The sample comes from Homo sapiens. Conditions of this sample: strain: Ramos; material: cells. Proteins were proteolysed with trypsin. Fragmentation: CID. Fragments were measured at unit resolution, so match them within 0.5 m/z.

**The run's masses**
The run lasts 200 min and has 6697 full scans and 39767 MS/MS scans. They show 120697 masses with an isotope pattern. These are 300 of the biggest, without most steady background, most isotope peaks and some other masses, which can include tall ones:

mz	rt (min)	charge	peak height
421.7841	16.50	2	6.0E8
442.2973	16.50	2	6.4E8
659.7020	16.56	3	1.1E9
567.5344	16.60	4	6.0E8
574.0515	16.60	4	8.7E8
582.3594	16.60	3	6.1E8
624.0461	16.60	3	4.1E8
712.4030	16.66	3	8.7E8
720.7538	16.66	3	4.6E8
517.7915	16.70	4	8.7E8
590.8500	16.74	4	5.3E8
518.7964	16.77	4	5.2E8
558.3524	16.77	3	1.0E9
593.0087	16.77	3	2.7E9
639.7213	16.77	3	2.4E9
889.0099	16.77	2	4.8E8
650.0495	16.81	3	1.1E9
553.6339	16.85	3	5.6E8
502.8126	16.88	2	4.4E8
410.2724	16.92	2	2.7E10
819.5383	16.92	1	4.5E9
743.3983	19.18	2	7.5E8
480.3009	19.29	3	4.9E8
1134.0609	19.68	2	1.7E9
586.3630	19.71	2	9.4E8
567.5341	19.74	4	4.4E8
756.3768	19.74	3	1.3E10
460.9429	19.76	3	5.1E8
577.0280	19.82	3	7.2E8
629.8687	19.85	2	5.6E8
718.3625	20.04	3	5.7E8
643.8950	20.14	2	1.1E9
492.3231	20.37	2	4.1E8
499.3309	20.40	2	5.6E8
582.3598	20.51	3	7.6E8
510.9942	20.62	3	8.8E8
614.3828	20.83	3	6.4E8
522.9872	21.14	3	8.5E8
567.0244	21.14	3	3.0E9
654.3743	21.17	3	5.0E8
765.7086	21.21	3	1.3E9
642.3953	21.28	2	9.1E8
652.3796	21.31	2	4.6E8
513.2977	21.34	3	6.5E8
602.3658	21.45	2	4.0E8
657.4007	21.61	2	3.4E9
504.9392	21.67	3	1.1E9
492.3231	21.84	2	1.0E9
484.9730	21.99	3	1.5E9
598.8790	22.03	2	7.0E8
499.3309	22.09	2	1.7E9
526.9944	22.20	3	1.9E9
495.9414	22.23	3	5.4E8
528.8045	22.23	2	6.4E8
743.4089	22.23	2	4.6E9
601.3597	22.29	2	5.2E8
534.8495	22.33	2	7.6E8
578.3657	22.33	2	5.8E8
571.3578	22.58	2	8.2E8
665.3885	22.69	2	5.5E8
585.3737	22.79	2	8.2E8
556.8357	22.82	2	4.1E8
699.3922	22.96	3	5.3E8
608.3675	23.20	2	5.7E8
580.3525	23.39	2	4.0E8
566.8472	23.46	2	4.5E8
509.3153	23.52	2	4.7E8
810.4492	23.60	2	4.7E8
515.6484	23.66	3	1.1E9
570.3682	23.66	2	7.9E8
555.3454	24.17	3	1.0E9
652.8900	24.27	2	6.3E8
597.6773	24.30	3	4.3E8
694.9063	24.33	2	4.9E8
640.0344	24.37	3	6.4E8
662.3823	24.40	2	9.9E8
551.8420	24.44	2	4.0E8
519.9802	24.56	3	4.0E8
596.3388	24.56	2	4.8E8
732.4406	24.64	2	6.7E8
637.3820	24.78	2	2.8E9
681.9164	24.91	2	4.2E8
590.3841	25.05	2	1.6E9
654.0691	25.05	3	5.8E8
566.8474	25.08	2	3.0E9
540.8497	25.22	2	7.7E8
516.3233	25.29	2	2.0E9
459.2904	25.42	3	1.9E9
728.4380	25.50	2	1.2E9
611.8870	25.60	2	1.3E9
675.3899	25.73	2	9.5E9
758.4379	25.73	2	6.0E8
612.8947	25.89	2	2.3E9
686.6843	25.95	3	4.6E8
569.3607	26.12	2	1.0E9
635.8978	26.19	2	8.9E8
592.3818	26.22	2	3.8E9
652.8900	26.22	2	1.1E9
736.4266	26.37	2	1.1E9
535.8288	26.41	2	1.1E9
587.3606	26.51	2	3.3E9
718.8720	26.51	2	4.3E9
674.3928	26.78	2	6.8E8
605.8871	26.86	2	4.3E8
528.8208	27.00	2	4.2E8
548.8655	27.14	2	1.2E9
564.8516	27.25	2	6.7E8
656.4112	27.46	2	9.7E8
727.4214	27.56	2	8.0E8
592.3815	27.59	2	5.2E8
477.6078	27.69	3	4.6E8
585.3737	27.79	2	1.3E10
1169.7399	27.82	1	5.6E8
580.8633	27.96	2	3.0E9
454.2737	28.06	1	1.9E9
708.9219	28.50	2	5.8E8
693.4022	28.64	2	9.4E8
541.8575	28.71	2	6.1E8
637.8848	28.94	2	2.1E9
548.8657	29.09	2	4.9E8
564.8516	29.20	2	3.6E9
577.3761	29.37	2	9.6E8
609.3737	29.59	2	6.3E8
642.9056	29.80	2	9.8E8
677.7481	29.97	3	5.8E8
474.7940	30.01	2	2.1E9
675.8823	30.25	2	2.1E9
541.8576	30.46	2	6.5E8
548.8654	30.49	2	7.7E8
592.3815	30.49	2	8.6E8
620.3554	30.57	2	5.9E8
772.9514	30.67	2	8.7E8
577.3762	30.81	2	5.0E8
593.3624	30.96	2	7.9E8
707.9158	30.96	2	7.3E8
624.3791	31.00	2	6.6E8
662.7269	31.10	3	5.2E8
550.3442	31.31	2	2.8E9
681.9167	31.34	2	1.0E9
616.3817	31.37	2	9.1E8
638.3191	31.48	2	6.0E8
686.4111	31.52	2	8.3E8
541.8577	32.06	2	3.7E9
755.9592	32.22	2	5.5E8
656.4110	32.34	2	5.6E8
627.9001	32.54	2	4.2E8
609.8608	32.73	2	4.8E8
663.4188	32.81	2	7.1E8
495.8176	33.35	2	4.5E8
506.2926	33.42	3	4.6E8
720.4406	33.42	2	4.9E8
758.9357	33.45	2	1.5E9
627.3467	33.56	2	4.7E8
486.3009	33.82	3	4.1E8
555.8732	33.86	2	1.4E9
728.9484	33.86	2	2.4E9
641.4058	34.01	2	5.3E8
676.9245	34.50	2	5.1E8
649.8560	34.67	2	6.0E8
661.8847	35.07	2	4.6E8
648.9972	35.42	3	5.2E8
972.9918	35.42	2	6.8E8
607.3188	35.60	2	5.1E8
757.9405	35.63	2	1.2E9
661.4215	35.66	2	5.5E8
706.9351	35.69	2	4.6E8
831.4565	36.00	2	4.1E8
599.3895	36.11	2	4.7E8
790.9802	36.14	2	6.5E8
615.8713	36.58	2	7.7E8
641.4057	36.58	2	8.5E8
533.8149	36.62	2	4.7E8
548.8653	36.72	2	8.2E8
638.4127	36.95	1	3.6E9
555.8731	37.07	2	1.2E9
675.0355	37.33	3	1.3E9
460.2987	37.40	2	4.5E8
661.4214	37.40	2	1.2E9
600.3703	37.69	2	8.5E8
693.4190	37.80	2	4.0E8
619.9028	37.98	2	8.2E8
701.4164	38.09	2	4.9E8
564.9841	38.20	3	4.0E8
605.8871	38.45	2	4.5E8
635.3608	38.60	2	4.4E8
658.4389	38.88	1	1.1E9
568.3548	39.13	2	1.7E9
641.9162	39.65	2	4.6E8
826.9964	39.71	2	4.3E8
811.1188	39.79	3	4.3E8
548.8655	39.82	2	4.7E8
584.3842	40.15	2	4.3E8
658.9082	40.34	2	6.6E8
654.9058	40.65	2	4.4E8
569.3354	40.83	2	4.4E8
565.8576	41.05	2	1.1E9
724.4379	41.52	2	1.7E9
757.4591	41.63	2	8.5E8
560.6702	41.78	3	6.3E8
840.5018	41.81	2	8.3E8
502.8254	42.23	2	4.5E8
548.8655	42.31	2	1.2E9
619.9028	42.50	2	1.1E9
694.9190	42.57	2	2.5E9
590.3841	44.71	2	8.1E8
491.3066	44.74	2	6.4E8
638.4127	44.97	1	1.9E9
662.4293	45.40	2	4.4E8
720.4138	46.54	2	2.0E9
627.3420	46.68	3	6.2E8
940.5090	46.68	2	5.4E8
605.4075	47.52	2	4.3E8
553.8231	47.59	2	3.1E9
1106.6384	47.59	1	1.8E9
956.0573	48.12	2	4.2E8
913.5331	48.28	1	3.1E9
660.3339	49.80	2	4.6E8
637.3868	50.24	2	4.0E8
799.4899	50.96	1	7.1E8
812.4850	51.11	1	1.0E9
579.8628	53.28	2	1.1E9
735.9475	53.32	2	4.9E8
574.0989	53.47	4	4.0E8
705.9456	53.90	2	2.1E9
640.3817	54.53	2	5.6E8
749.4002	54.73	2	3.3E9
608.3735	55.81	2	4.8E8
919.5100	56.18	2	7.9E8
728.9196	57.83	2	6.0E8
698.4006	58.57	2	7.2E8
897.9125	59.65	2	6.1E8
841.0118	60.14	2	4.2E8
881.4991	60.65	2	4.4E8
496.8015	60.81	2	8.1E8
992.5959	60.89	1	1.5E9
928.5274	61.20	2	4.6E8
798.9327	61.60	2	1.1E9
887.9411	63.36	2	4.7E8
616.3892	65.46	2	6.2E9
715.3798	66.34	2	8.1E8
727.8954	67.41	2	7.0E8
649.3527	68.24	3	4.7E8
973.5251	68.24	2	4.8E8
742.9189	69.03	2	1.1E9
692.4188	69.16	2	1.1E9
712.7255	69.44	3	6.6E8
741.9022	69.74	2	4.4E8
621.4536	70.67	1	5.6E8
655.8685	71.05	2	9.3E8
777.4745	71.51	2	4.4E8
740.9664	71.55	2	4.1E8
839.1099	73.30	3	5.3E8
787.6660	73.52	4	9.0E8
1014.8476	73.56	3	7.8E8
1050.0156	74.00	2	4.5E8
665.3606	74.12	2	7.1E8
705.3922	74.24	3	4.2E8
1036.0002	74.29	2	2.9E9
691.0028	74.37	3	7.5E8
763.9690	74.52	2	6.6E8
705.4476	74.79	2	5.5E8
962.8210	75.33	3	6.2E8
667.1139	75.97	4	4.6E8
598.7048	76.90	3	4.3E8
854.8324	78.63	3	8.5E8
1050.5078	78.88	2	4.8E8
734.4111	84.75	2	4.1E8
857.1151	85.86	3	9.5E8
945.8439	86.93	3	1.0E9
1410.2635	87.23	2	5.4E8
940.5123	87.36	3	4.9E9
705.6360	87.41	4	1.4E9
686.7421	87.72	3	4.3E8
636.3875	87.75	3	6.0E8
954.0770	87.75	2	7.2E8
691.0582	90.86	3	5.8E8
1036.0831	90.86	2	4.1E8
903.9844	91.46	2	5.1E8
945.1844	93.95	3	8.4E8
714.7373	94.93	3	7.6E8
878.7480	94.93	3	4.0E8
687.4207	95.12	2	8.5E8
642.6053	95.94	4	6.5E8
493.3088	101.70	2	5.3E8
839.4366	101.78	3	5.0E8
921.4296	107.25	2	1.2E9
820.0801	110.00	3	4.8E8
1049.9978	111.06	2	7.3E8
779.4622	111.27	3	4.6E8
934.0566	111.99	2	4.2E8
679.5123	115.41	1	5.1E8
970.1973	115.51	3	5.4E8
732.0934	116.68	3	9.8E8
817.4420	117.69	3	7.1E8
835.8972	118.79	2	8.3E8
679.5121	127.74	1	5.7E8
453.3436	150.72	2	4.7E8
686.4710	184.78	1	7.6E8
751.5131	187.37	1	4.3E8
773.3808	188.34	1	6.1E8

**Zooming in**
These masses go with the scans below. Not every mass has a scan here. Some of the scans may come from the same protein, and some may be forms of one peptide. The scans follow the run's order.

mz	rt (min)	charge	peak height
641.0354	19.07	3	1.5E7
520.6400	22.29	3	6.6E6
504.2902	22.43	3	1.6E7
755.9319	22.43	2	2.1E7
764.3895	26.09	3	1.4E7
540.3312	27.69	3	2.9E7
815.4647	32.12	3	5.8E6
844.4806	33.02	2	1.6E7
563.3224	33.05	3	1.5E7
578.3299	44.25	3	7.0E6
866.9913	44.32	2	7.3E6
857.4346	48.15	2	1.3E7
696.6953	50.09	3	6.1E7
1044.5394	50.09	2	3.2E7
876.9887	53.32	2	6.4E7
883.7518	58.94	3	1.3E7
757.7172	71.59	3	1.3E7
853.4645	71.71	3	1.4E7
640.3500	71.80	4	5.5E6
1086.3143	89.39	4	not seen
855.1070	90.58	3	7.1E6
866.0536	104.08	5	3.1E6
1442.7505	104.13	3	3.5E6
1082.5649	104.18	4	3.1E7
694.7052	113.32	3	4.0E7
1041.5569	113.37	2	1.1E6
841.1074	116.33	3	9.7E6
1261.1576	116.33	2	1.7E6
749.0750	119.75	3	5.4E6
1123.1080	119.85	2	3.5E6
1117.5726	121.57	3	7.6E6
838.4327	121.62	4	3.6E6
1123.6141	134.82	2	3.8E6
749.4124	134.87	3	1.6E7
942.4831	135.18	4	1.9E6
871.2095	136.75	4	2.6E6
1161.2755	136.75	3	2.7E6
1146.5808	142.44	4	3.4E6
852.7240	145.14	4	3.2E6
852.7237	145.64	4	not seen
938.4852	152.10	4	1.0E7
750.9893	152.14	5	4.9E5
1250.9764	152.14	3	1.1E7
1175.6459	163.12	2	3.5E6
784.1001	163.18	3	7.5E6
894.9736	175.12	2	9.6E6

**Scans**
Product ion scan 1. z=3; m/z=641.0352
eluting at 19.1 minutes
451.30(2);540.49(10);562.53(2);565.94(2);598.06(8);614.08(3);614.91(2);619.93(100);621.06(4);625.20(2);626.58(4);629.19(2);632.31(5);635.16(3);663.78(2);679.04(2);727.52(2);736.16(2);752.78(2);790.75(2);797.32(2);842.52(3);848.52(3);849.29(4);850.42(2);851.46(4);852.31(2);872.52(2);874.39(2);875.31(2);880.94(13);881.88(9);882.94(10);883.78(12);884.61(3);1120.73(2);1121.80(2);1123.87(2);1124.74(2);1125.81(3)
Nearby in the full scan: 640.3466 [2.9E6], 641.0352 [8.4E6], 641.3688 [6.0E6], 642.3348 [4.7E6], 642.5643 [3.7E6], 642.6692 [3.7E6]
Rank 1: (tmtpro)-LK(tmtpro)NDDM(ox)EK(tmtpro), leaning, 65% / other, doubtful, 35%
Protein: Beta/gamma crystallin domain-containing protein 1 (CRYBG1, Q9Y4K1), if the peptide is right
Identified fragments: 842.52 [y4], 540.49 [b4^2], 598.06 [b5^2], 736.16 [b7^2], 635.16 [prec-18^3]

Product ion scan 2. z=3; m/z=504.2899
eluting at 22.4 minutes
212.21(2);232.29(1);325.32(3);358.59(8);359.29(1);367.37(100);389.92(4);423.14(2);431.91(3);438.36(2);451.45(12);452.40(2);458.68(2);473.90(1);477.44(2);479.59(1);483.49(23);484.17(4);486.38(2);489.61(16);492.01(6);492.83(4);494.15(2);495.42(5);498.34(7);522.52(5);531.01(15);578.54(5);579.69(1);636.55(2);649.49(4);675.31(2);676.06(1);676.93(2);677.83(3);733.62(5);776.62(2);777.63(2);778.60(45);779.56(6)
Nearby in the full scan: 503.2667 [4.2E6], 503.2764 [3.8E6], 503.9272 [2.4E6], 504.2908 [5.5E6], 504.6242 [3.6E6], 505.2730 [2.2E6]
Rank 1: (tmtpro)-AAMAEPNAK(tmtpro), confident, 99%
Protein: Squalene monooxygenase (SQLE, Q14534)
Identified fragments: 451.45 [y1], 522.52 [y2], 733.62 [y4], 367.37 [y4^2], 431.91 [y5^2], 578.54 [b3], 649.49 [b4], 325.32 [b4^2], 778.60 [b5], 389.92 [b5^2], 495.42 [b7^2], 531.01 [b8^2], 452.40 [y1 iso1], 579.69 [b3 iso1], 779.56 [b5 iso1]

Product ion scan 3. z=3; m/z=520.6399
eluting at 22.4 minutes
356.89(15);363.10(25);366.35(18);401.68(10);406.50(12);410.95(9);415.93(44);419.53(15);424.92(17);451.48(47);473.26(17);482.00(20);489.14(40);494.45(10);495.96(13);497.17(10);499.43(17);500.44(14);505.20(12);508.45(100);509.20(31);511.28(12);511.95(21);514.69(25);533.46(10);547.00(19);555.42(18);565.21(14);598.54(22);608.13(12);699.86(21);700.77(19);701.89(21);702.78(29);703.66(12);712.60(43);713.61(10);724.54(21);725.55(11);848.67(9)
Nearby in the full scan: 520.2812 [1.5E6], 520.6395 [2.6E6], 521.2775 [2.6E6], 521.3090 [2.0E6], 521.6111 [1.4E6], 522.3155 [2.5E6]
Rank 1: DK(tmtpro)NSVNFK(tmtpro), fairly confident, 90%
Protein: X-ray repair cross-complementing protein 6 (XRCC6, P12956)
Identified fragments: 451.48 [y1], 598.54 [y2], 712.60 [y3], 406.50 [y4^2], 848.67 [b5], 424.92 [b5^2], 482.00 [b6^2], 555.42 [b7^2], 415.93 [b5-18^2], 713.61 [y3 iso1]

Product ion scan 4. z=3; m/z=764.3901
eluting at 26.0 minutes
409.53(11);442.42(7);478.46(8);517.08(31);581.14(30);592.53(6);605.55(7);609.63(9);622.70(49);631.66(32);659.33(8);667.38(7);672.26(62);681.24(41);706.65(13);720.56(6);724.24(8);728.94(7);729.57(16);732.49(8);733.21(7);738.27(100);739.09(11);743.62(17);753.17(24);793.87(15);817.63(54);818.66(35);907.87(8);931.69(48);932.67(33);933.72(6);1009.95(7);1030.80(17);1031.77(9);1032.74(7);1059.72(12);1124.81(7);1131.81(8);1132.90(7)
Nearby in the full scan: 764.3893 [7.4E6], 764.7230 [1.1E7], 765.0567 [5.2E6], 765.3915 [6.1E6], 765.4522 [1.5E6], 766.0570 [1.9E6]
Rank 1: (tmtpro)-HYTGPGDQTVNPQNGFVR, confident, 99%
Protein: Probable ATP-dependent RNA helicase DDX20 (DDX20, Q9UHI6)
Identified fragments: 478.46 [y4], 592.53 [y5], 720.56 [y6], 817.63 [y7], 409.53 [y7^2], 931.69 [y8], 1030.80 [y9], 1131.81 [y10], 793.87 [y15^2], 442.42 [b1], 605.55 [b2], 706.65 [b3], 517.08 [b7^2], 581.14 [b8^2], 631.66 [b9^2], 681.24 [b10^2], 738.27 [b11^2], 907.87 [b14^2], 1009.95 [b16^2], 622.70 [b9-18^2], 672.26 [b10-18^2], 818.66 [y7 iso1], 932.67 [y8 iso1], 1031.77 [y9 iso1], 1132.90 [y10 iso1]

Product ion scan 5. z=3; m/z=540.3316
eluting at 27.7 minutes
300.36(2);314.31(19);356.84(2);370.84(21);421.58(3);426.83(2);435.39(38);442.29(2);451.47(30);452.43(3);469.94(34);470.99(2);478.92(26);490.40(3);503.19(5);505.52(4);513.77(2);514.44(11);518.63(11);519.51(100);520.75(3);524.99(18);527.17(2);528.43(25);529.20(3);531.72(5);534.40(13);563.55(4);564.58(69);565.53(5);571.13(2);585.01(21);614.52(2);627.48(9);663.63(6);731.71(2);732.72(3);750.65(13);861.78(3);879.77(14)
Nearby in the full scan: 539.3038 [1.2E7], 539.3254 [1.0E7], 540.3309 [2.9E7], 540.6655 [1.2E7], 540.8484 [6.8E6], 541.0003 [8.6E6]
Rank 1: (tmtpro)-ANHIESVIK(tmtpro), confident, 99%
Protein: Beta/gamma crystallin domain-containing protein 1 (CRYBG1, Q9Y4K1)
Identified fragments: 451.47 [y1], 564.58 [y2], 663.63 [y3], 750.65 [y4], 879.77 [y5], 490.40 [b2], 627.48 [b3], 314.31 [b3^2], 370.84 [b4^2], 435.39 [b5^2], 478.92 [b6^2], 528.43 [b7^2], 585.01 [b8^2], 732.72 [y4-18], 469.94 [b6-18^2], 519.51 [b7-18^2], 534.40 [prec-18^3], 452.43 [y1 iso1]

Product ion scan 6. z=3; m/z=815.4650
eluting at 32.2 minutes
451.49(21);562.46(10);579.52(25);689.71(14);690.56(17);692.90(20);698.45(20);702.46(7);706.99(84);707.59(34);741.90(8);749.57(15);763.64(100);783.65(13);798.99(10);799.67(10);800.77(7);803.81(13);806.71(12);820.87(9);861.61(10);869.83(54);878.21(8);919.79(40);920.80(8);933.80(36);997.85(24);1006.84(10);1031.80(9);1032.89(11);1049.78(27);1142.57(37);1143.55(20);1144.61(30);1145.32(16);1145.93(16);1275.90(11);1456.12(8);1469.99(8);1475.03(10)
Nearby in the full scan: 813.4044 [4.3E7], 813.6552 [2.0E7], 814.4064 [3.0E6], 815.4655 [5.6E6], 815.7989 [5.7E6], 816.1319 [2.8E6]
Rank 1: (tmtpro)-QAQTQTSPEHLVLQQK(tmtpro), confident, 99%
Protein: Cip1-interacting zinc finger protein (CIZ1, Q9ULV3)
Identified fragments: 451.49 [y1], 579.52 [y2], 707.59 [y3], 820.87 [y4], 919.79 [y5], 1032.89 [y6], 741.90 [y10^2], 1006.84 [y15^2], 861.61 [b5], 1049.78 [b7], 1275.90 [b9], 706.99 [b10^2], 763.64 [b11^2], 869.83 [b13^2], 933.80 [b14^2], 562.46 [y2-17], 690.56 [y3-17], 783.65 [y11-18^2], 1031.80 [b7-18], 689.71 [y9-18^2 or y3-18], 997.85 [b15^2 or y15-18^2], 920.80 [y5 iso1]

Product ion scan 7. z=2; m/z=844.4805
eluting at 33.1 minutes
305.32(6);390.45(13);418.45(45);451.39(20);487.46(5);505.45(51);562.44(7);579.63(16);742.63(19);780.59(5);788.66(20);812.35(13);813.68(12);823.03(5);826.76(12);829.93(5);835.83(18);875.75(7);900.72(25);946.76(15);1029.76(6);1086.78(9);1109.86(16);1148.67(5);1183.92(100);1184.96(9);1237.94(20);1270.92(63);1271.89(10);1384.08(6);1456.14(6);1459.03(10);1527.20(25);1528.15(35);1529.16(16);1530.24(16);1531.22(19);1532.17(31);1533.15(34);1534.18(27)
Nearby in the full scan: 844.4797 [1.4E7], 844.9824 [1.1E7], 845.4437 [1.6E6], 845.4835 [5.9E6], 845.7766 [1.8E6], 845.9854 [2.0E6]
Rank 1: (tmtpro)-LSPGESAYQK(tmtpro), confident, 99%
Protein: Phostensin (PPP1R18, Q6NYC8)
Identified fragments: 451.39 [y1], 579.63 [y2], 742.63 [y3], 813.68 [y4], 900.72 [y5], 1029.76 [y6], 1086.78 [y7], 1183.92 [y8], 1270.92 [y9], 418.45 [b1], 505.45 [b2], 788.66 [b5], 875.75 [b6], 946.76 [b7], 1109.86 [b8], 1237.94 [b9], 562.44 [y2-17], 487.46 [b2-18], 390.45 [a1], 835.83 [prec-18^2], 1184.96 [y8 iso1], 1271.89 [y9 iso1]

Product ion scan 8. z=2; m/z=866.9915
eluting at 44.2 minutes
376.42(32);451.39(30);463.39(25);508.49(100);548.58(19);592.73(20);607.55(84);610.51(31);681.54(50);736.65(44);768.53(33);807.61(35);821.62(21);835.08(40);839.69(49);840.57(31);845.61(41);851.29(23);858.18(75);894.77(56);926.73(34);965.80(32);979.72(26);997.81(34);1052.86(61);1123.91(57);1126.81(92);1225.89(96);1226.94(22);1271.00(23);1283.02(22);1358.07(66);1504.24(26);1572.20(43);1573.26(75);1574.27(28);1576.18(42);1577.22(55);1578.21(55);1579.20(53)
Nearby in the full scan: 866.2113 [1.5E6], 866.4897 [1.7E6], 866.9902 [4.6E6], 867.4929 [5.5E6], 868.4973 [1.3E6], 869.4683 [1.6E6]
Rank 1: (tmtpro)-ASFASASAEVGK(tmtpro), confident, 99%
Protein: Ribosomal RNA-processing protein 8 (RRP8, O43159)
Identified fragments: 451.39 [y1], 508.49 [y2], 607.55 [y3], 736.65 [y4], 807.61 [y5], 894.77 [y6], 965.80 [y7], 1052.86 [y8], 1123.91 [y9], 1271.00 [y10], 1358.07 [y11], 376.42 [b1], 463.39 [b2], 610.51 [b3], 681.54 [b4], 768.53 [b5], 839.69 [b6], 926.73 [b7], 997.81 [b8], 1126.81 [b9], 1225.89 [b10], 1283.02 [b11], 592.73 [b3-18], 821.62 [b6-18], 979.72 [b8-18], 858.18 [prec-18^2], 840.57 [b6 iso1], 1226.94 [b10 iso1]

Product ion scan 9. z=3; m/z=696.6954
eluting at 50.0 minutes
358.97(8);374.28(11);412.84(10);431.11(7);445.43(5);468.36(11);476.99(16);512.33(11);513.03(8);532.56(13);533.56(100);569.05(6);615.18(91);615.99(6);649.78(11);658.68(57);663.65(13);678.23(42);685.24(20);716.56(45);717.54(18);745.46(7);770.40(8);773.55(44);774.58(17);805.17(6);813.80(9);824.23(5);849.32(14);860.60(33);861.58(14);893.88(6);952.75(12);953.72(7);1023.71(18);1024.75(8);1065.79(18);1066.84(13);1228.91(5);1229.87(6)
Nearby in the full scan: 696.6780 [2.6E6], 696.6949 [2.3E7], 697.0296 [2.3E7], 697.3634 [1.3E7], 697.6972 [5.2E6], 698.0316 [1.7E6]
Rank 1: (tmtpro)-YLNEQLYSGPSSAAQR, confident, 99%
Protein: Ribosomal RNA-processing protein 8 (RRP8, O43159)
Identified fragments: 374.28 [y3], 445.43 [y4], 532.56 [y5], 716.56 [y7], 358.97 [y7^2], 773.55 [y8], 860.60 [y9], 431.11 [y9^2], 1023.71 [y10], 512.33 [y10^2], 569.05 [y11^2], 468.36 [b1], 952.75 [b5], 476.99 [b5^2], 1065.79 [b6], 533.56 [b6^2], 1228.91 [b7], 615.18 [b7^2], 658.68 [b8^2], 893.88 [b14^2], 745.46 [y14-18^2], 649.78 [b8-18^2], 678.23 [b9-18^2], 813.80 [b12-18^2], 849.32 [b13-18^2], 717.54 [y7 iso1], 774.58 [y8 iso1], 861.58 [y9 iso1], 953.72 [b5 iso1], 1024.75 [y10 iso1], 1066.84 [b6 iso1]

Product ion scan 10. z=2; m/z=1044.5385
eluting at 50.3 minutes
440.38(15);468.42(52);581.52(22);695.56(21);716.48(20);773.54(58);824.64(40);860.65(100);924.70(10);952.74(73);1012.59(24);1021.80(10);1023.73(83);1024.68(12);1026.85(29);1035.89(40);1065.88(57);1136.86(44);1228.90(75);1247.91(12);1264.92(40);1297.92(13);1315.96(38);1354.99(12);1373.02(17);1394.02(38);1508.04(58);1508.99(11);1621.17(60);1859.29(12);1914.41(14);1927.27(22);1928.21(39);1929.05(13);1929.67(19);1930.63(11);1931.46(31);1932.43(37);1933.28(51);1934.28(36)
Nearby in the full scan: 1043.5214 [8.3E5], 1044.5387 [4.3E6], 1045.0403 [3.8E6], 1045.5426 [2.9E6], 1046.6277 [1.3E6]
The same neutral mass as scan 9, at another charge and at about the same time. Shared peaks include that scan's b1, b5, b6, b7, y7, y8, y9 and y10.
Rank 1: (tmtpro)-YLNEQLYSGPSSAAQR, confident, 99%
Protein: Ribosomal RNA-processing protein 8 (RRP8, O43159)
Identified fragments: 716.48 [y7], 773.54 [y8], 860.65 [y9], 1023.73 [y10], 1136.86 [y11], 1264.92 [y12], 1394.02 [y13], 1508.04 [y14], 1621.17 [y15], 468.42 [b1], 581.52 [b2], 695.56 [b3], 824.64 [b4], 952.74 [b5], 1065.88 [b6], 1228.90 [b7], 1315.96 [b8], 1373.02 [b9], 1914.41 [b15], 1247.91 [y12-17], 1297.92 [b8-18], 1354.99 [b9-18], 440.38 [a1], 924.70 [a5], 1035.89 [prec-18^2], 1024.68 [y10 iso1], 1508.99 [y14 iso1]

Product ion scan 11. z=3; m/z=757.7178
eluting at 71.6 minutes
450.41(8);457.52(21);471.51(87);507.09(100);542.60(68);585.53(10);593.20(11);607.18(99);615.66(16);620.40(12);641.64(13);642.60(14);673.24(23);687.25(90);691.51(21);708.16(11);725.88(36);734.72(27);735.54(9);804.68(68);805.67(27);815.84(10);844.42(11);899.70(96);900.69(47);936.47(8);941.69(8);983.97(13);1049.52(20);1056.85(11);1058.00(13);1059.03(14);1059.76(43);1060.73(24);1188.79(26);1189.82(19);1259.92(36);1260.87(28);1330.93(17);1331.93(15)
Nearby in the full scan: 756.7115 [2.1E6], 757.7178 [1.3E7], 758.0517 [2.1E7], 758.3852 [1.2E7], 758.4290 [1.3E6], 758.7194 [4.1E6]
Rank 1: (tmtpro)-WEALHAAEC(cam)PC(cam)GPSLIR, confident, 99%
Protein: Holocytochrome c-type synthase (HCCS, P53701)
Identified fragments: 585.53 [y5], 642.60 [y6], 899.70 [y8], 450.41 [y8^2], 1059.76 [y9], 1188.79 [y10], 1259.92 [y11], 1330.93 [y12], 734.72 [y13^2], 620.40 [b2], 691.51 [b3], 804.68 [b4], 941.69 [b5], 507.09 [b6^2], 542.60 [b7^2], 607.18 [b8^2], 687.25 [b9^2], 815.84 [b11^2], 471.51 [b5^2 or y4-17], 805.67 [b4 iso1], 900.69 [y8 iso1], 1060.73 [y9 iso1], 1189.82 [y10 iso1], 1260.87 [y11 iso1], 1331.93 [y12 iso1]

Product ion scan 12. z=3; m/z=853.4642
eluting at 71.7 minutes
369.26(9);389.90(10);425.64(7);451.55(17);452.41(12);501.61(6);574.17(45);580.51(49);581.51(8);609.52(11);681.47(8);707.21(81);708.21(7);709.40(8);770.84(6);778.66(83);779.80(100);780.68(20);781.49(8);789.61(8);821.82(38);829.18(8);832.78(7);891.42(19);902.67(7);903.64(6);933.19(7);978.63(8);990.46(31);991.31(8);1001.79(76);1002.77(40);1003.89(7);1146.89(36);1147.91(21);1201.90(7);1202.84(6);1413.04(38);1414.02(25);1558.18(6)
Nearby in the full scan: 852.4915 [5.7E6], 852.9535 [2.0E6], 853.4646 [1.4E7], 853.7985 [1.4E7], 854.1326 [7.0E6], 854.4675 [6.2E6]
Rank 1: (tmtpro)-FQPPQVPDQAPAEAPTEK(tmtpro), confident, 99%
Protein: Ribosomal RNA-processing protein 8 (RRP8, O43159)
Identified fragments: 451.55 [y1], 681.47 [y3], 778.66 [y4], 389.90 [y4^2], 425.64 [y5^2], 978.63 [y6], 1146.89 [y8], 574.17 [y8^2], 609.52 [y9^2], 1558.18 [y12], 779.80 [y12^2], 829.18 [y13^2], 902.67 [b5], 1001.79 [b6], 501.61 [b6^2], 1413.04 [b10], 707.21 [b10^2], 891.42 [b14^2], 832.78 [y5-17], 580.51 [y2 or b2], 990.46 [y16^2 or b16^2], 1002.77 [b6 iso1], 1147.91 [y8 iso1], 1414.02 [b10 iso1]

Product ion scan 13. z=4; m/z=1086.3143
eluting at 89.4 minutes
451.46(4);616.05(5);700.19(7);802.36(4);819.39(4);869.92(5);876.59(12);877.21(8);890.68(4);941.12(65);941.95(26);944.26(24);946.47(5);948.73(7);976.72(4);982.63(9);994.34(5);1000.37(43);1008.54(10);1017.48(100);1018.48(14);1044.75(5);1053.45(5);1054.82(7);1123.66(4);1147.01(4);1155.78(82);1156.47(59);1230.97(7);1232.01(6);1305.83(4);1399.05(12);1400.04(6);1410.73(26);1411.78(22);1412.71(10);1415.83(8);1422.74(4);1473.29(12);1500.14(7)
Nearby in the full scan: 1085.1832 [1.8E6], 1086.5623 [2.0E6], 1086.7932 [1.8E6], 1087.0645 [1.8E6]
Rank 1: (tmtpro)-GTAAENK(tmtpro)ENLDPSNLM(ox)PPPNQTPAPDQPFALSTVR, fairly confident, 90%
Protein: Holocytochrome c-type synthase (HCCS, P53701)
Identified fragments: 890.68 [y8], 1230.97 [y11], 616.05 [y11^2], 1399.05 [y13], 700.19 [y13^2], 1500.14 [y14], 1017.48 [y19^2], 819.39 [b10^2], 876.59 [b11^2], 1155.78 [b16^2], 1232.01 [y11 iso1], 1400.04 [y13 iso1]

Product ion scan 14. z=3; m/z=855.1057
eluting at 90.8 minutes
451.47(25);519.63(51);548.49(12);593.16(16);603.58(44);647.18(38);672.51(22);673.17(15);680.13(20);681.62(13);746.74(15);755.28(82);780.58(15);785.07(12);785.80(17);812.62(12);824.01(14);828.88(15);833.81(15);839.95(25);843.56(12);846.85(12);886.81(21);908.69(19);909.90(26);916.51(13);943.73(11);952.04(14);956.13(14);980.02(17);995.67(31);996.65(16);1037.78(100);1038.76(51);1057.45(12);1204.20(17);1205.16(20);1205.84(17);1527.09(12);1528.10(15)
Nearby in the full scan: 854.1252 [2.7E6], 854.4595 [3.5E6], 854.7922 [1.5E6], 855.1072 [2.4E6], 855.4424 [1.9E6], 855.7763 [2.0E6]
Rank 1: (tmtpro)-DTC(cam)VQSPISSFPC(cam)TDLK(tmtpro), confident, 99%
Protein: Beta/gamma crystallin domain-containing protein 1 (CRYBG1, Q9Y4K1)
Identified fragments: 451.47 [y1], 1037.78 [y6], 519.63 [y6^2], 593.16 [y7^2], 680.13 [y9^2], 785.07 [y11^2], 828.88 [y12^2], 908.69 [b5], 995.67 [b6], 1205.84 [b8], 603.58 [b8^2], 647.18 [b9^2], 812.62 [b12^2], 1057.45 [b16^2], 755.28 [b11-18^2], 681.62 [b10-18^2 or b3], 780.58 [b4 or y4], 996.65 [b6 iso1], 1038.76 [y6 iso1]

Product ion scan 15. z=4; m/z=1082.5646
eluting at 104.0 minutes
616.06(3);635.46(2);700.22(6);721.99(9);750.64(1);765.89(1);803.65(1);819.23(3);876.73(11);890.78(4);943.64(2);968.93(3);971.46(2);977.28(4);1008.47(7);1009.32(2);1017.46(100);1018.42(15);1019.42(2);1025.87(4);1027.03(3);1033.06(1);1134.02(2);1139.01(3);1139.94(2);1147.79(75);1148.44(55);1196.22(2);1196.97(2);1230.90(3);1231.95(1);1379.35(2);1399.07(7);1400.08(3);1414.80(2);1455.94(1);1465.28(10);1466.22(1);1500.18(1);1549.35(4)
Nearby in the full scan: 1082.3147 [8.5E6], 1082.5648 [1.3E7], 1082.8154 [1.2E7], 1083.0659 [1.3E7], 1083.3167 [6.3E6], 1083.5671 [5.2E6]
Rank 1: (tmtpro)-GTAAENK(tmtpro)ENLDPSNLMPPPN(deam)QTPAPDQPFALSTVR, doubtful, 35% / (tmtpro)-GTAAENK(tmtpro)ENLDPSNLMPPPNQ(deam)TPAPDQPFALSTVR, doubtful, 20% / (tmtpro)-GTAAENK(tmtpro)EN(deam)LDPSNLMPPPNQTPAPDQPFALSTVR, doubtful, 10% / (tmtpro)-GTAAEN(deam)K(tmtpro)ENLDPSNLMPPPNQTPAPDQPFALSTVR, doubtful, 10% / other, doubtful, 25%
Protein: Holocytochrome c-type synthase (HCCS, P53701), if the peptide is right
Identified fragments, assuming the first: 890.78 [y8], 1134.02 [y10], 1230.90 [y11], 616.06 [y11^2], 1399.07 [y13], 700.22 [y13^2], 1017.46 [y19^2], 819.23 [b10^2], 876.73 [b11^2], 968.93 [b13^2], 1025.87 [b14^2], 1147.79 [b16^2], 1414.80 [b21^2], 1465.28 [b22^2], 1231.95 [y11 iso1], 1400.08 [y13 iso1]

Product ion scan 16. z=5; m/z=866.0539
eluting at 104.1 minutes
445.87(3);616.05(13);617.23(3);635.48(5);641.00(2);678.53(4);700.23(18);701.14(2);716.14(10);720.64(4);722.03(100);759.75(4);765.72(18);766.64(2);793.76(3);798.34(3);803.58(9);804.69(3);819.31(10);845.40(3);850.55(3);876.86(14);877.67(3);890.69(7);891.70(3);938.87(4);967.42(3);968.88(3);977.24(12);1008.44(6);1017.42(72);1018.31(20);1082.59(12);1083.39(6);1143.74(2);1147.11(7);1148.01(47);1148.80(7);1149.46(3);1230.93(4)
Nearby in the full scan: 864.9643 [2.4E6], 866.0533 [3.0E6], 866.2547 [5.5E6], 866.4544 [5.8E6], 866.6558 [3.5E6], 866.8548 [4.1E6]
Compared with scan 13, this peptide measures about 15.99 Da lighter. Shared peaks include scan 13's b10^2, b11^2, y8, y11^2, y13^2 and y19^2. Moved by the same mass, divided by the ion's charge: scan 13's b16^2 to 1148.01.
Rank 1: (tmtpro)-GTAAENK(tmtpro)ENLDPSNLMPPPNQTPAPDQPFALSTVR, fairly confident, 90%
Protein: Holocytochrome c-type synthase (HCCS, P53701)
Identified fragments: 793.76 [y7], 890.69 [y8], 445.87 [y8^2], 616.05 [y11^2], 700.23 [y13^2], 1017.42 [y19^2], 641.00 [b7^2], 819.31 [b10^2], 876.86 [b11^2], 1148.01 [b16^2], 891.70 [y8 iso1]

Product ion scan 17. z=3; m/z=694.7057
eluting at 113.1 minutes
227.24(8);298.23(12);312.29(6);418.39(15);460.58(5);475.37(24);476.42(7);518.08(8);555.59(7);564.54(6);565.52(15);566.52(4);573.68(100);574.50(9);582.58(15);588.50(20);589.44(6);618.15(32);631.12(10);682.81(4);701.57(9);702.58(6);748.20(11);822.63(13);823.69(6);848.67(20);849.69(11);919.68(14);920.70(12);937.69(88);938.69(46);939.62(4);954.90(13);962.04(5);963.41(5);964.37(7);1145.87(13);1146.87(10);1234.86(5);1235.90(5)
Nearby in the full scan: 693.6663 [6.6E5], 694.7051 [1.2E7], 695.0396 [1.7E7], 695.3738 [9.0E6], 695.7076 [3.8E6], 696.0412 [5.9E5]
Rank 1: (tmtpro)-LFQEDPEAFLLYHR, confident, 99%
Protein: Ribosomal RNA-processing protein 8 (RRP8, O43159)
Identified fragments: 312.29 [y2], 475.37 [y3], 588.50 [y4], 701.57 [y5], 848.67 [y6], 919.68 [y7], 460.58 [y7^2], 1145.87 [y9], 573.68 [y9^2], 631.12 [y10^2], 418.39 [b1], 565.52 [b2], 822.63 [b4], 937.69 [b5], 518.08 [b6^2], 582.58 [b7^2], 1234.86 [b8], 618.15 [b8^2], 748.20 [b10^2], 954.90 [b13^2], 564.54 [y9-18^2], 476.42 [y3 iso1], 566.52 [b2 iso1], 589.44 [y4 iso1], 823.69 [b4 iso1], 849.69 [y6 iso1], 938.69 [b5 iso1], 1146.87 [y9 iso1]

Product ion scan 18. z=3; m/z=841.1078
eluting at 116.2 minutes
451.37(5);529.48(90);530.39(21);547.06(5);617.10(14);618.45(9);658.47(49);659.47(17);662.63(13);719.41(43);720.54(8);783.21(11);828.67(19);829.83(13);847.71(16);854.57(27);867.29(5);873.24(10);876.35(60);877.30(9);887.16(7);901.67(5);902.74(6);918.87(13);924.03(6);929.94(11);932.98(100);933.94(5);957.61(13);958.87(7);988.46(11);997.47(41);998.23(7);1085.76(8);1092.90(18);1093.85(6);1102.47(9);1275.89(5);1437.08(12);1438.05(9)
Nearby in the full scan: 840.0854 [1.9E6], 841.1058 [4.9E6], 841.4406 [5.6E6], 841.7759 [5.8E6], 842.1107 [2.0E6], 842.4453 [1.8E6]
Rank 1: (tmtpro)-GGAQTPLYC(cam)ALQEGIEPLSGR, fairly confident, 90%
Protein: Dehydrogenase/reductase SDR family member 13 (DHRS13, Q6UX07)
Identified fragments: 529.48 [y5], 658.47 [y6], 828.67 [y8], 957.61 [y9], 1085.76 [y10], 618.45 [b4], 1092.90 [b8], 547.06 [b8^2], 662.63 [b10^2], 1437.08 [b11], 783.21 [b12^2], 847.71 [b13^2], 876.35 [b14^2], 997.47 [b16^2], 1102.47 [b18^2], 867.29 [b14-18^2], 988.46 [b16-18^2], 901.67 [a7], 530.39 [y5 iso1], 659.47 [y6 iso1], 829.83 [y8 iso1], 1093.85 [b8 iso1], 1438.05 [b11 iso1]

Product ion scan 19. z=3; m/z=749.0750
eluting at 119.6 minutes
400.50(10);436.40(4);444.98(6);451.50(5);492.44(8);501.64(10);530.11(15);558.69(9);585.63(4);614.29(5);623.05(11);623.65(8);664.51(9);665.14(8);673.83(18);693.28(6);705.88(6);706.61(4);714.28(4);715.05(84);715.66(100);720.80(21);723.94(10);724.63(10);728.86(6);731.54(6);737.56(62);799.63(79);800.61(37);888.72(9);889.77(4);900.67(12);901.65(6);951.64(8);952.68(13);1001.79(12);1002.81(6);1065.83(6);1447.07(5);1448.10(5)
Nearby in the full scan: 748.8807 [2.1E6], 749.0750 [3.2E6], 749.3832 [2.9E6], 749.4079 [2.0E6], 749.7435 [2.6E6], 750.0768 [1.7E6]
Rank 1: (tmtpro)-MPLLELGGETTPPLSTER, fairly confident, 90%
Protein: Beta/gamma crystallin domain-containing protein 1 (CRYBG1, Q9Y4K1)
Identified fragments: 492.44 [y4], 799.63 [y7], 400.50 [y7^2], 900.67 [y8], 436.40 [b1], 888.72 [b5], 444.98 [b5^2], 530.11 [b7^2], 558.69 [b8^2], 673.83 [b10^2], 1447.07 [b11], 723.94 [b11^2], 585.63 [y11-18^2], 664.51 [b10-18^2], 715.05 [b11-18^2], 501.64 [y9^2 or b6^2], 623.05 [y12^2 or b9^2], 1001.79 [b6 or y9], 889.77 [b5 iso1], 901.65 [y8 iso1], 1448.10 [b11 iso1]

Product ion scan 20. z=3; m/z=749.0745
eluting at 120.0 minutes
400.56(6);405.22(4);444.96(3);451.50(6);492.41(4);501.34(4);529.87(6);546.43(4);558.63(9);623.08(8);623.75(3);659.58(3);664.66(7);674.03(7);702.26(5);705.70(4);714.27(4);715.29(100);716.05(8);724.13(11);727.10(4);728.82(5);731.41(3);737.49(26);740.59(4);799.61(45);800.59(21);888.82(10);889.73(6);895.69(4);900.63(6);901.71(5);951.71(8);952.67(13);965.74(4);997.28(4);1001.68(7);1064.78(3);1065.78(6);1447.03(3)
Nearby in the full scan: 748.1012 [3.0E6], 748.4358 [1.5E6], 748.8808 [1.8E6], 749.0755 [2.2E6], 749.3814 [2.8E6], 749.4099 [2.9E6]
The same precursor as scan 19 and at about the same time. The peaks in common include scan 19's b5, b8^2, b11, b11^2, y4, y7, y7^2 and y8.
Rank 1: (tmtpro)-MPLLELGGETTPPLSTER, confident, 99%
Protein: Beta/gamma crystallin domain-containing protein 1 (CRYBG1, Q9Y4K1)
Identified fragments: 405.22 [y3], 492.41 [y4], 799.61 [y7], 400.56 [y7^2], 900.63 [y8], 888.82 [b5], 558.63 [b8^2], 1447.03 [b11], 724.13 [b11^2], 664.66 [b10-18^2], 715.29 [b11-18^2], 623.08 [y12^2 or b9^2], 889.73 [b5 iso1], 901.71 [y8 iso1]

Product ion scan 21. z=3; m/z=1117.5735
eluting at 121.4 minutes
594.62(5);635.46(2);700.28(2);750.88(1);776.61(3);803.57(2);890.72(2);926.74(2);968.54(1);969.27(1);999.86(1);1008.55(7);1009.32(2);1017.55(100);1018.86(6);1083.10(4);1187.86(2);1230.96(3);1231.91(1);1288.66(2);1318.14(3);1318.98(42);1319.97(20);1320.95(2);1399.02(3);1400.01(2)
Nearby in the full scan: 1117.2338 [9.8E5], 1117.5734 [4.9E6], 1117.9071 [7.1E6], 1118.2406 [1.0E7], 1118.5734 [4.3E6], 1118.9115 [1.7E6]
Relative to scan 13, this peptide measures about 991.53 Da lighter. Recurring here: that scan's y8, y13 and y13^2.
Rank 1: (tmtpro)-ENLDPSNLMPPPNQTPAPDQPFALSTVR, fairly confident, 90%
Protein: Holocytochrome c-type synthase (HCCS, P53701)
Identified fragments: 890.72 [y8], 1018.86 [y9], 1399.02 [y13], 700.28 [y13^2], 776.61 [b4], 1187.86 [b8], 594.62 [b8^2], 1318.98 [b9], 1319.97 [b9 iso1], 1400.01 [y13 iso1]

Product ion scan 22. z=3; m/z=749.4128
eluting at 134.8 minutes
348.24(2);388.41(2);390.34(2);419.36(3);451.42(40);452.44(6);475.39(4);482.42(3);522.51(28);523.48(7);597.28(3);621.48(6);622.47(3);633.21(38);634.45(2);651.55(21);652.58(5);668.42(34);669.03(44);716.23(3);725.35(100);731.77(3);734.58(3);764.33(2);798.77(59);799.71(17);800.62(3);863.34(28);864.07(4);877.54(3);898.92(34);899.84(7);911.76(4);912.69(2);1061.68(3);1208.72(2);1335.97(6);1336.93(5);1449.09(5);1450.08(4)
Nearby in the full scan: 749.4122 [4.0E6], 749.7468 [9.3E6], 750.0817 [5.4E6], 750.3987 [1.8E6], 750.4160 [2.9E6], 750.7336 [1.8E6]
Rank 1: (tmtpro)-GIPDLYDDAAIFEAK(tmtpro), confident, 99%
Protein: Squalene monooxygenase (SQLE, Q14534)
Identified fragments: 451.42 [y1], 522.51 [y2], 651.55 [y3], 911.76 [y5], 475.39 [b2], 633.21 [b9^2], 1335.97 [b10], 668.42 [b10^2], 1449.09 [b11], 725.35 [b11^2], 863.34 [b13^2], 898.92 [b14^2], 798.77 [y4 or b12^2], 452.44 [y1 iso1], 523.48 [y2 iso1], 652.58 [y3 iso1], 912.69 [y5 iso1], 1336.93 [b10 iso1], 1450.08 [b11 iso1]

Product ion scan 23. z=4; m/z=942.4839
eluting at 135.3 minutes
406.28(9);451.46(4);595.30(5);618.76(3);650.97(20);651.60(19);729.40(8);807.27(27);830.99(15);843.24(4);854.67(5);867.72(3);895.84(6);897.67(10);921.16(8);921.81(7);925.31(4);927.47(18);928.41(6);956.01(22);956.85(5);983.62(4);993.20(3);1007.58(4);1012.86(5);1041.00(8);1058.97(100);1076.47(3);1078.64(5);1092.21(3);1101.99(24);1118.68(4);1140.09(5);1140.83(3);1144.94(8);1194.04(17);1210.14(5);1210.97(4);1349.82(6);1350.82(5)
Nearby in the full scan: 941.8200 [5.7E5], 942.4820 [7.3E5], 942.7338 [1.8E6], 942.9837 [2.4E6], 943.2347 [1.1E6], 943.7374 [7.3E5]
Rank 1: (ac)-M(ox)FEEPEWAEAAPVAAGLGPVISRPPPAASSQNK(tmtpro), fairly confident, 90%
Protein: Ribosomal RNA-processing protein 8 (RRP8, O43159)
Identified fragments: 451.46 [y1], 867.72 [y5], 650.97 [y10^2], 927.47 [y15^2], 956.01 [y16^2], 1041.00 [y18^2], 1076.47 [y19^2], 1210.14 [y22^2], 807.27 [y22^3], 595.30 [b4], 1007.58 [b7], 1078.64 [b8], 1349.82 [b11], 1350.82 [b11 iso1]

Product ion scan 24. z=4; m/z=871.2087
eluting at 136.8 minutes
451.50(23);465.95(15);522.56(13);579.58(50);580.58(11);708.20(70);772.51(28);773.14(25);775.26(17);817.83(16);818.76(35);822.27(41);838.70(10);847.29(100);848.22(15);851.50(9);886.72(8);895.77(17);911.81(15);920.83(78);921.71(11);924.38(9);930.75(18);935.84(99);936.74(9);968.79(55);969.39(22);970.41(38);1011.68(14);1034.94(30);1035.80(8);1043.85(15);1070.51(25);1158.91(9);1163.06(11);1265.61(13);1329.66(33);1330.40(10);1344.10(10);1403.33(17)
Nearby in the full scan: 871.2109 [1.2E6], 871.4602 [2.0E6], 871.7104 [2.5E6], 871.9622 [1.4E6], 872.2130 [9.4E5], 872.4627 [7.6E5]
Rank 1: (tmtpro)-LLDGNLLDGQAEVFGSDDDHIQFVQK(tmtpro), confident, 99%
Protein: Influenza virus NS1A-binding protein (IVNS1ABP, Q9Y6Y0)
Identified fragments: 451.50 [y1], 579.58 [y2], 775.26 [y10^2], 818.76 [y11^2], 847.29 [y12^2], 920.83 [y13^2], 970.41 [y14^2], 1034.94 [y15^2], 1070.51 [y16^2], 1163.06 [y18^2], 930.75 [b6], 465.95 [b6^2], 1043.85 [b7], 522.56 [b7^2], 1158.91 [b8], 822.27 [b13^2], 895.77 [b14^2], 924.38 [b15^2], 1265.61 [b21^2], 911.81 [y13-18^2], 886.72 [b14-18^2], 580.58 [y2 iso1]

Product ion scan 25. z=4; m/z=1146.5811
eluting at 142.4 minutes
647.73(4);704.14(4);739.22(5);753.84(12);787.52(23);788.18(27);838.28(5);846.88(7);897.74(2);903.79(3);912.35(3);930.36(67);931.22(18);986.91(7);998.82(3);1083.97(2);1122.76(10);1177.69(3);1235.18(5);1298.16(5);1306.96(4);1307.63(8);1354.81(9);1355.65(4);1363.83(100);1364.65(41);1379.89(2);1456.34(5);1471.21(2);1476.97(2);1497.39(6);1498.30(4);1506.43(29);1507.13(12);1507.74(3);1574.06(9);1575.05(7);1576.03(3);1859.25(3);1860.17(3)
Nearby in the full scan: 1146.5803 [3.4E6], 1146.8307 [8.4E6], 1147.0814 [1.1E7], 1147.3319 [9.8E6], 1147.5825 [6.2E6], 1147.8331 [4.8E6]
Rank 1: (tmtpro)-RPAVLPLLELVGESGNNTSTDGSLPSTPPPAEEEEDELYR, fairly confident, 90%
Protein: Induced myeloid leukemia cell differentiation protein Mcl-1 (MCL1, Q07820)
Identified fragments: 787.52 [y13^2], 930.36 [y16^2], 704.14 [b10^2], 753.84 [b11^2], 1306.96 [b23^2]

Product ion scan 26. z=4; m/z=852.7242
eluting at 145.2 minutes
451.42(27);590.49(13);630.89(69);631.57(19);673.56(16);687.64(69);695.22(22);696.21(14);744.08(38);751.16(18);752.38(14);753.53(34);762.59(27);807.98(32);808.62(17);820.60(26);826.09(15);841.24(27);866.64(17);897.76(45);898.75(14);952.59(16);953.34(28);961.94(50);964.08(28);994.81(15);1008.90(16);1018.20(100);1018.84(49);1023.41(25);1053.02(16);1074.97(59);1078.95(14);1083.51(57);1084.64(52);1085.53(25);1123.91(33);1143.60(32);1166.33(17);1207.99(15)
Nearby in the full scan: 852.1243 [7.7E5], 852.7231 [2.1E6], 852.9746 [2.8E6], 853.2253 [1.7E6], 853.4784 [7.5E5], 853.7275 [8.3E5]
Rank 1: (tmtpro)-VDAYIQEHLLQISEEEEFLK(tmtpro)LPR, confident, 99%
Protein: Influenza virus NS1A-binding protein (IVNS1ABP, Q9Y6Y0)
Identified fragments: 841.24 [y11^2], 897.76 [y12^2], 961.94 [y13^2], 1018.20 [y14^2], 1074.97 [y15^2], 1143.60 [y16^2], 762.59 [y16^3], 1207.99 [y17^2], 590.49 [b3], 753.53 [b4], 866.64 [b5], 630.89 [b8^2], 687.64 [b9^2], 744.08 [b10^2], 807.98 [b11^2], 1166.33 [b17^2], 1078.95 [b22^3], 952.59 [y13-18^2]

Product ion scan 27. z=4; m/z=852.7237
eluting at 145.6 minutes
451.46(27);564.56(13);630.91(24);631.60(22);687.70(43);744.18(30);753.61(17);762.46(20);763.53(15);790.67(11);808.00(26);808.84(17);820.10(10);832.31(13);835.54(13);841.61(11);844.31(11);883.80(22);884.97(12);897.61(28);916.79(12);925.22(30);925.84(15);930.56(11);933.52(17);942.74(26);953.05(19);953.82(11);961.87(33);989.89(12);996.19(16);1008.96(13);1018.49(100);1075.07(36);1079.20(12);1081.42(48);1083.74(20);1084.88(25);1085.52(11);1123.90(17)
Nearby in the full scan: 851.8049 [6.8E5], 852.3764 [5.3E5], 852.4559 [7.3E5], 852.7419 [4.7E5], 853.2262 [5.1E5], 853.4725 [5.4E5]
The same precursor as scan 26 and at about the same time. Shared peaks include scan 26's b8^2, b9^2, b10^2, b11^2, y12^2, y13^2, y14^2 and y15^2.
Rank 1: (tmtpro)-VDAYIQEHLLQISEEEEFLK(tmtpro)LPR, fairly confident, 90%
Protein: Influenza virus NS1A-binding protein (IVNS1ABP, Q9Y6Y0)
Identified fragments: 930.56 [y5], 897.61 [y12^2], 961.87 [y13^2], 1018.49 [y14^2], 1075.07 [y15^2], 630.91 [b8^2], 687.70 [b9^2], 744.18 [b10^2], 808.00 [b11^2]

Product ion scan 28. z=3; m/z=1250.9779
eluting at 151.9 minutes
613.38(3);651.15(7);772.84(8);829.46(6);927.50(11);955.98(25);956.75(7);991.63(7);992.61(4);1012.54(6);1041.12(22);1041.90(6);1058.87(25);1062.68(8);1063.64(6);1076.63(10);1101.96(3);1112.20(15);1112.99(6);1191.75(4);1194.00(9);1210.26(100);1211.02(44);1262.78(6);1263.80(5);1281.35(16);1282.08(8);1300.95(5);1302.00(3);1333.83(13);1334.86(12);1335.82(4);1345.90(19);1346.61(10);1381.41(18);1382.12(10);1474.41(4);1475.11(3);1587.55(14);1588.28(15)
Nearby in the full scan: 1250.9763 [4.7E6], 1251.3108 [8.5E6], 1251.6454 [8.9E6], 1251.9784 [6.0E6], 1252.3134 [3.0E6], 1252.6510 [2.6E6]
Relative to scan 23, the neutral mass is about 15.99 Da lighter. Recurring here: scan 23's y10^2, y15^2 and y16^2. Shifted by that mass: that scan's b7 to 991.63, b8 to 1062.68, b11 to 1333.83.
Rank 1: (ac)-MFEEPEWAEAAPVAAGLGPVISRPPPAASSQNK(tmtpro), fairly confident, 90%
Protein: Ribosomal RNA-processing protein 8 (RRP8, O43159)
Identified fragments: 1300.95 [y10], 651.15 [y10^2], 772.84 [y12^2], 829.46 [y13^2], 927.50 [y15^2], 955.98 [y16^2], 1012.54 [y17^2], 991.63 [b7], 1062.68 [b8], 1191.75 [b9], 1262.78 [b10], 1333.83 [b11], 992.61 [b7 iso1], 1063.64 [b8 iso1], 1263.80 [b10 iso1], 1302.00 [y10 iso1], 1334.86 [b11 iso1]

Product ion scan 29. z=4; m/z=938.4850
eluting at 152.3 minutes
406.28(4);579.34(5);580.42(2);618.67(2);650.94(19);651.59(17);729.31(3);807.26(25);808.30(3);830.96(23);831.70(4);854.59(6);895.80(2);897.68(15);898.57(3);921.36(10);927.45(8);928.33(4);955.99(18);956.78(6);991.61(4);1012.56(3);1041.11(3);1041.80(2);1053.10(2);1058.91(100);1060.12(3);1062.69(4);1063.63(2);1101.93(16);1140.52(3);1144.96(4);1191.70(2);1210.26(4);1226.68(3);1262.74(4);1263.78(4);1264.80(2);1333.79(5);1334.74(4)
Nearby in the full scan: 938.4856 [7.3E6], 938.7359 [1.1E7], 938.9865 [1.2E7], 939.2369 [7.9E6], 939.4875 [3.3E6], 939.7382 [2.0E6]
Same neutral mass as scan 28, at another charge and at about the same time. Shared peaks include that scan's b8, b9, b10, b11, y10^2, y15^2, y16^2 and y17^2.
Rank 1: (ac)-MFEEPEWAEAAPVAAGLGPVISRPPPAASSQNK(tmtpro), fairly confident, 90%
Protein: Ribosomal RNA-processing protein 8 (RRP8, O43159)
Identified fragments: 650.94 [y10^2], 729.31 [y11^2], 927.45 [y15^2], 955.99 [y16^2], 1012.56 [y17^2], 807.26 [y22^3], 830.96 [y23^3], 579.34 [b4], 991.61 [b7], 1062.69 [b8], 1191.70 [b9], 1262.74 [b10], 1333.79 [b11], 580.42 [b4 iso1], 1063.63 [b8 iso1], 1263.78 [b10 iso1], 1334.74 [b11 iso1]

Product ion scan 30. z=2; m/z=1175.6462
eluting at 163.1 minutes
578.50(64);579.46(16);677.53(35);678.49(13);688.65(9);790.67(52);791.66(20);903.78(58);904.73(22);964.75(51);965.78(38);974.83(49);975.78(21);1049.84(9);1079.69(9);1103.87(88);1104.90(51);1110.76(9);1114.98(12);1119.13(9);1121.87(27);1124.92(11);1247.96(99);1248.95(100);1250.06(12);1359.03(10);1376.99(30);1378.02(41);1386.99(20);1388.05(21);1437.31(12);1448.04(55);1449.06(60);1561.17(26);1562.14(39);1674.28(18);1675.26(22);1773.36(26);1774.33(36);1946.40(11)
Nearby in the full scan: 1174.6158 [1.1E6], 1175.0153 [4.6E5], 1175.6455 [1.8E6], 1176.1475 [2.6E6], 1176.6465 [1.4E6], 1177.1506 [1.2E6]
Rank 1: (tmtpro)-TGDVLLAEPADFESLLLSR, confident, 99%
Protein: Probable ATP-dependent RNA helicase DDX20 (DDX20, Q9UHI6)
Identified fragments: 688.65 [y6], 964.75 [y8], 1079.69 [y9], 1247.96 [y11], 1376.99 [y12], 1448.04 [y13], 1561.17 [y14], 1674.28 [y15], 1773.36 [y16], 578.50 [b3], 677.53 [b4], 790.67 [b5], 903.78 [b6], 974.83 [b7], 1103.87 [b8], 1386.99 [b11], 1359.03 [a11 or y12-18], 579.46 [b3 iso1], 678.49 [b4 iso1], 791.66 [b5 iso1], 904.73 [b6 iso1], 965.78 [y8 iso1], 975.78 [b7 iso1], 1104.90 [b8 iso1], 1388.05 [b11 iso1], 1449.06 [y13 iso1], 1675.26 [y15 iso1]

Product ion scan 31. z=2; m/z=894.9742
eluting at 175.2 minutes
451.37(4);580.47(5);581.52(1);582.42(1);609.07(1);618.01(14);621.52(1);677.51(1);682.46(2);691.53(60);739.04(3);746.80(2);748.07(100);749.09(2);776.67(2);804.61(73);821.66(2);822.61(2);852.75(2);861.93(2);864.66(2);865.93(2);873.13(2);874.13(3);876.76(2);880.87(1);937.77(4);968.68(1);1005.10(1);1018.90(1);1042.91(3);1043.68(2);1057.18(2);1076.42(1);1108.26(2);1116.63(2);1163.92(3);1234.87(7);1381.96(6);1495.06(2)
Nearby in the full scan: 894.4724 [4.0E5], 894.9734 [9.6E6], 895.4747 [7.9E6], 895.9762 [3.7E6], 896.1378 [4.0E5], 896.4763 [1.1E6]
Relative to scan 17, the neutral mass is about 293.16 Da lighter. Recurring here: scan 17's b5, b8 and b8^2.
Rank 1: (tmtpro)-LFQEDPEAFLLY, confident, 99%
Protein: Ribosomal RNA-processing protein 8 (RRP8, O43159)
Identified fragments: 937.77 [b5], 1163.92 [b7], 1234.87 [b8], 618.01 [b8^2], 1381.96 [b9], 1495.06 [b10], 804.61 [b4-18]

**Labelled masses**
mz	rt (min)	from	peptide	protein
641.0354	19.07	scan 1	(tmtpro)-LK(tmtpro)NDDM(ox)EK(tmtpro) (uncertain)	CRYBG1, if the peptide is right
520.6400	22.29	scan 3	DK(tmtpro)NSVNFK(tmtpro)	XRCC6
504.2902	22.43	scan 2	(tmtpro)-AAMAEPNAK(tmtpro)	SQLE
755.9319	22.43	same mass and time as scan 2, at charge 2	(tmtpro)-AAMAEPNAK(tmtpro)	SQLE
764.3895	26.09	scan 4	(tmtpro)-HYTGPGDQTVNPQNGFVR	DDX20
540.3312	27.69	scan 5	(tmtpro)-ANHIESVIK(tmtpro)	CRYBG1
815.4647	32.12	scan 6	(tmtpro)-QAQTQTSPEHLVLQQK(tmtpro)	CIZ1
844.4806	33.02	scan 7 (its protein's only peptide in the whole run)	(tmtpro)-LSPGESAYQK(tmtpro)	PPP1R18 (rests on one peptide)
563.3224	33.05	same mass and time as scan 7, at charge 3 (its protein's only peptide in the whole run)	(tmtpro)-LSPGESAYQK(tmtpro)	PPP1R18 (rests on one peptide)
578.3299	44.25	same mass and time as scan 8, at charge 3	(tmtpro)-ASFASASAEVGK(tmtpro)	RRP8
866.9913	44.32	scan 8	(tmtpro)-ASFASASAEVGK(tmtpro)	RRP8
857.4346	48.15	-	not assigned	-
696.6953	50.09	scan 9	(tmtpro)-YLNEQLYSGPSSAAQR	RRP8
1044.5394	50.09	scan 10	(tmtpro)-YLNEQLYSGPSSAAQR	RRP8
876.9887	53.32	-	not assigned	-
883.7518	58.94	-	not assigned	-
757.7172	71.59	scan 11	(tmtpro)-WEALHAAEC(cam)PC(cam)GPSLIR	HCCS
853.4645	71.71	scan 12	(tmtpro)-FQPPQVPDQAPAEAPTEK(tmtpro)	RRP8
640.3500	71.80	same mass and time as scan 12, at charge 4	(tmtpro)-FQPPQVPDQAPAEAPTEK(tmtpro)	RRP8
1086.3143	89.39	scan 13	(tmtpro)-GTAAENK(tmtpro)ENLDPSNLM(ox)PPPNQTPAPDQPFALSTVR	HCCS
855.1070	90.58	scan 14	(tmtpro)-DTC(cam)VQSPISSFPC(cam)TDLK(tmtpro)	CRYBG1
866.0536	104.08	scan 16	(tmtpro)-GTAAENK(tmtpro)ENLDPSNLMPPPNQTPAPDQPFALSTVR	HCCS
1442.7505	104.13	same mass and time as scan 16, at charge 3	(tmtpro)-GTAAENK(tmtpro)ENLDPSNLMPPPNQTPAPDQPFALSTVR	HCCS
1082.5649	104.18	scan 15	(tmtpro)-GTAAENK(tmtpro)ENLDPSNLMPPPN(deam)QTPAPDQPFALSTVR (only a guess)	HCCS, if the peptide is right
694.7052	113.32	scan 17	(tmtpro)-LFQEDPEAFLLYHR	RRP8
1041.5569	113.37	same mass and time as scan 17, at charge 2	(tmtpro)-LFQEDPEAFLLYHR	RRP8
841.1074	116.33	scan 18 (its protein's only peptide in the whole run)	(tmtpro)-GGAQTPLYC(cam)ALQEGIEPLSGR	DHRS13 (rests on one peptide)
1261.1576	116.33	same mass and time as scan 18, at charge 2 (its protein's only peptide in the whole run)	(tmtpro)-GGAQTPLYC(cam)ALQEGIEPLSGR	DHRS13 (rests on one peptide)
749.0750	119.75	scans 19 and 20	(tmtpro)-MPLLELGGETTPPLSTER	CRYBG1
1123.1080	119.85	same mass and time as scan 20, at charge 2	(tmtpro)-MPLLELGGETTPPLSTER	CRYBG1
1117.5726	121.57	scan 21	(tmtpro)-ENLDPSNLMPPPNQTPAPDQPFALSTVR	HCCS
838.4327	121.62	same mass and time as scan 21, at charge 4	(tmtpro)-ENLDPSNLMPPPNQTPAPDQPFALSTVR	HCCS
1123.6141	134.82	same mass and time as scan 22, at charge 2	(tmtpro)-GIPDLYDDAAIFEAK(tmtpro)	SQLE
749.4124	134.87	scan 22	(tmtpro)-GIPDLYDDAAIFEAK(tmtpro)	SQLE
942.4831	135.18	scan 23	(ac)-M(ox)FEEPEWAEAAPVAAGLGPVISRPPPAASSQNK(tmtpro)	RRP8
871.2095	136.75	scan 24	(tmtpro)-LLDGNLLDGQAEVFGSDDDHIQFVQK(tmtpro)	IVNS1ABP
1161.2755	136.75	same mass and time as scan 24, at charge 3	(tmtpro)-LLDGNLLDGQAEVFGSDDDHIQFVQK(tmtpro)	IVNS1ABP
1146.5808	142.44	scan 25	(tmtpro)-RPAVLPLLELVGESGNNTSTDGSLPSTPPPAEEEEDELYR	MCL1
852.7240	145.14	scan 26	(tmtpro)-VDAYIQEHLLQISEEEEFLK(tmtpro)LPR	IVNS1ABP
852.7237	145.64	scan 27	(tmtpro)-VDAYIQEHLLQISEEEEFLK(tmtpro)LPR	IVNS1ABP
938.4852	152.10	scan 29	(ac)-MFEEPEWAEAAPVAAGLGPVISRPPPAASSQNK(tmtpro)	RRP8
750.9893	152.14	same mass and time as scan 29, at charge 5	(ac)-MFEEPEWAEAAPVAAGLGPVISRPPPAASSQNK(tmtpro)	RRP8
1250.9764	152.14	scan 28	(ac)-MFEEPEWAEAAPVAAGLGPVISRPPPAASSQNK(tmtpro)	RRP8
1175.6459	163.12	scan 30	(tmtpro)-TGDVLLAEPADFESLLLSR	DDX20
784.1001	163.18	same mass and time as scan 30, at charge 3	(tmtpro)-TGDVLLAEPADFESLLLSR	DDX20
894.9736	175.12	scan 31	(tmtpro)-LFQEDPEAFLLY	RRP8

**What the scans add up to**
- Scans 2 and 22: 2 peptides of Squalene monooxygenase (SQLE, Q14534). These scans cover residues 236-244 and 437-451 of its 574 residues.
- Scans 4 and 30: 2 peptides of Probable ATP-dependent RNA helicase DDX20 (DDX20, Q9UHI6). These scans cover residues 53-71 and 615-632 of its 824 residues.
- Scans 5, 14, 19 and 20: 3 peptides of Beta/gamma crystallin domain-containing protein 1 (CRYBG1, Q9Y4K1). These scans cover residues 887-903, 923-940 and 1370-1378 of its 2131 residues. Scan 1 may belong here too.
- Scans 8, 9, 10, 12, 17, 23, 28, 29 and 31: 6 peptides of Ribosomal RNA-processing protein 8 (RRP8, O43159). These scans cover residues 1-33, 79-90, 202-219 and 253-282 of its 456 residues.
- Scans 11, 13, 16 and 21: 3 peptides of Holocytochrome c-type synthase (HCCS, P53701). These scans cover residues 70-104 and 168-184 of its 268 residues. Scan 15 may belong here too.
- Scans 24, 26 and 27: 2 peptides of Influenza virus NS1A-binding protein (IVNS1ABP, Q9Y6Y0). These scans cover residues 153-175 and 231-256 of its 642 residues.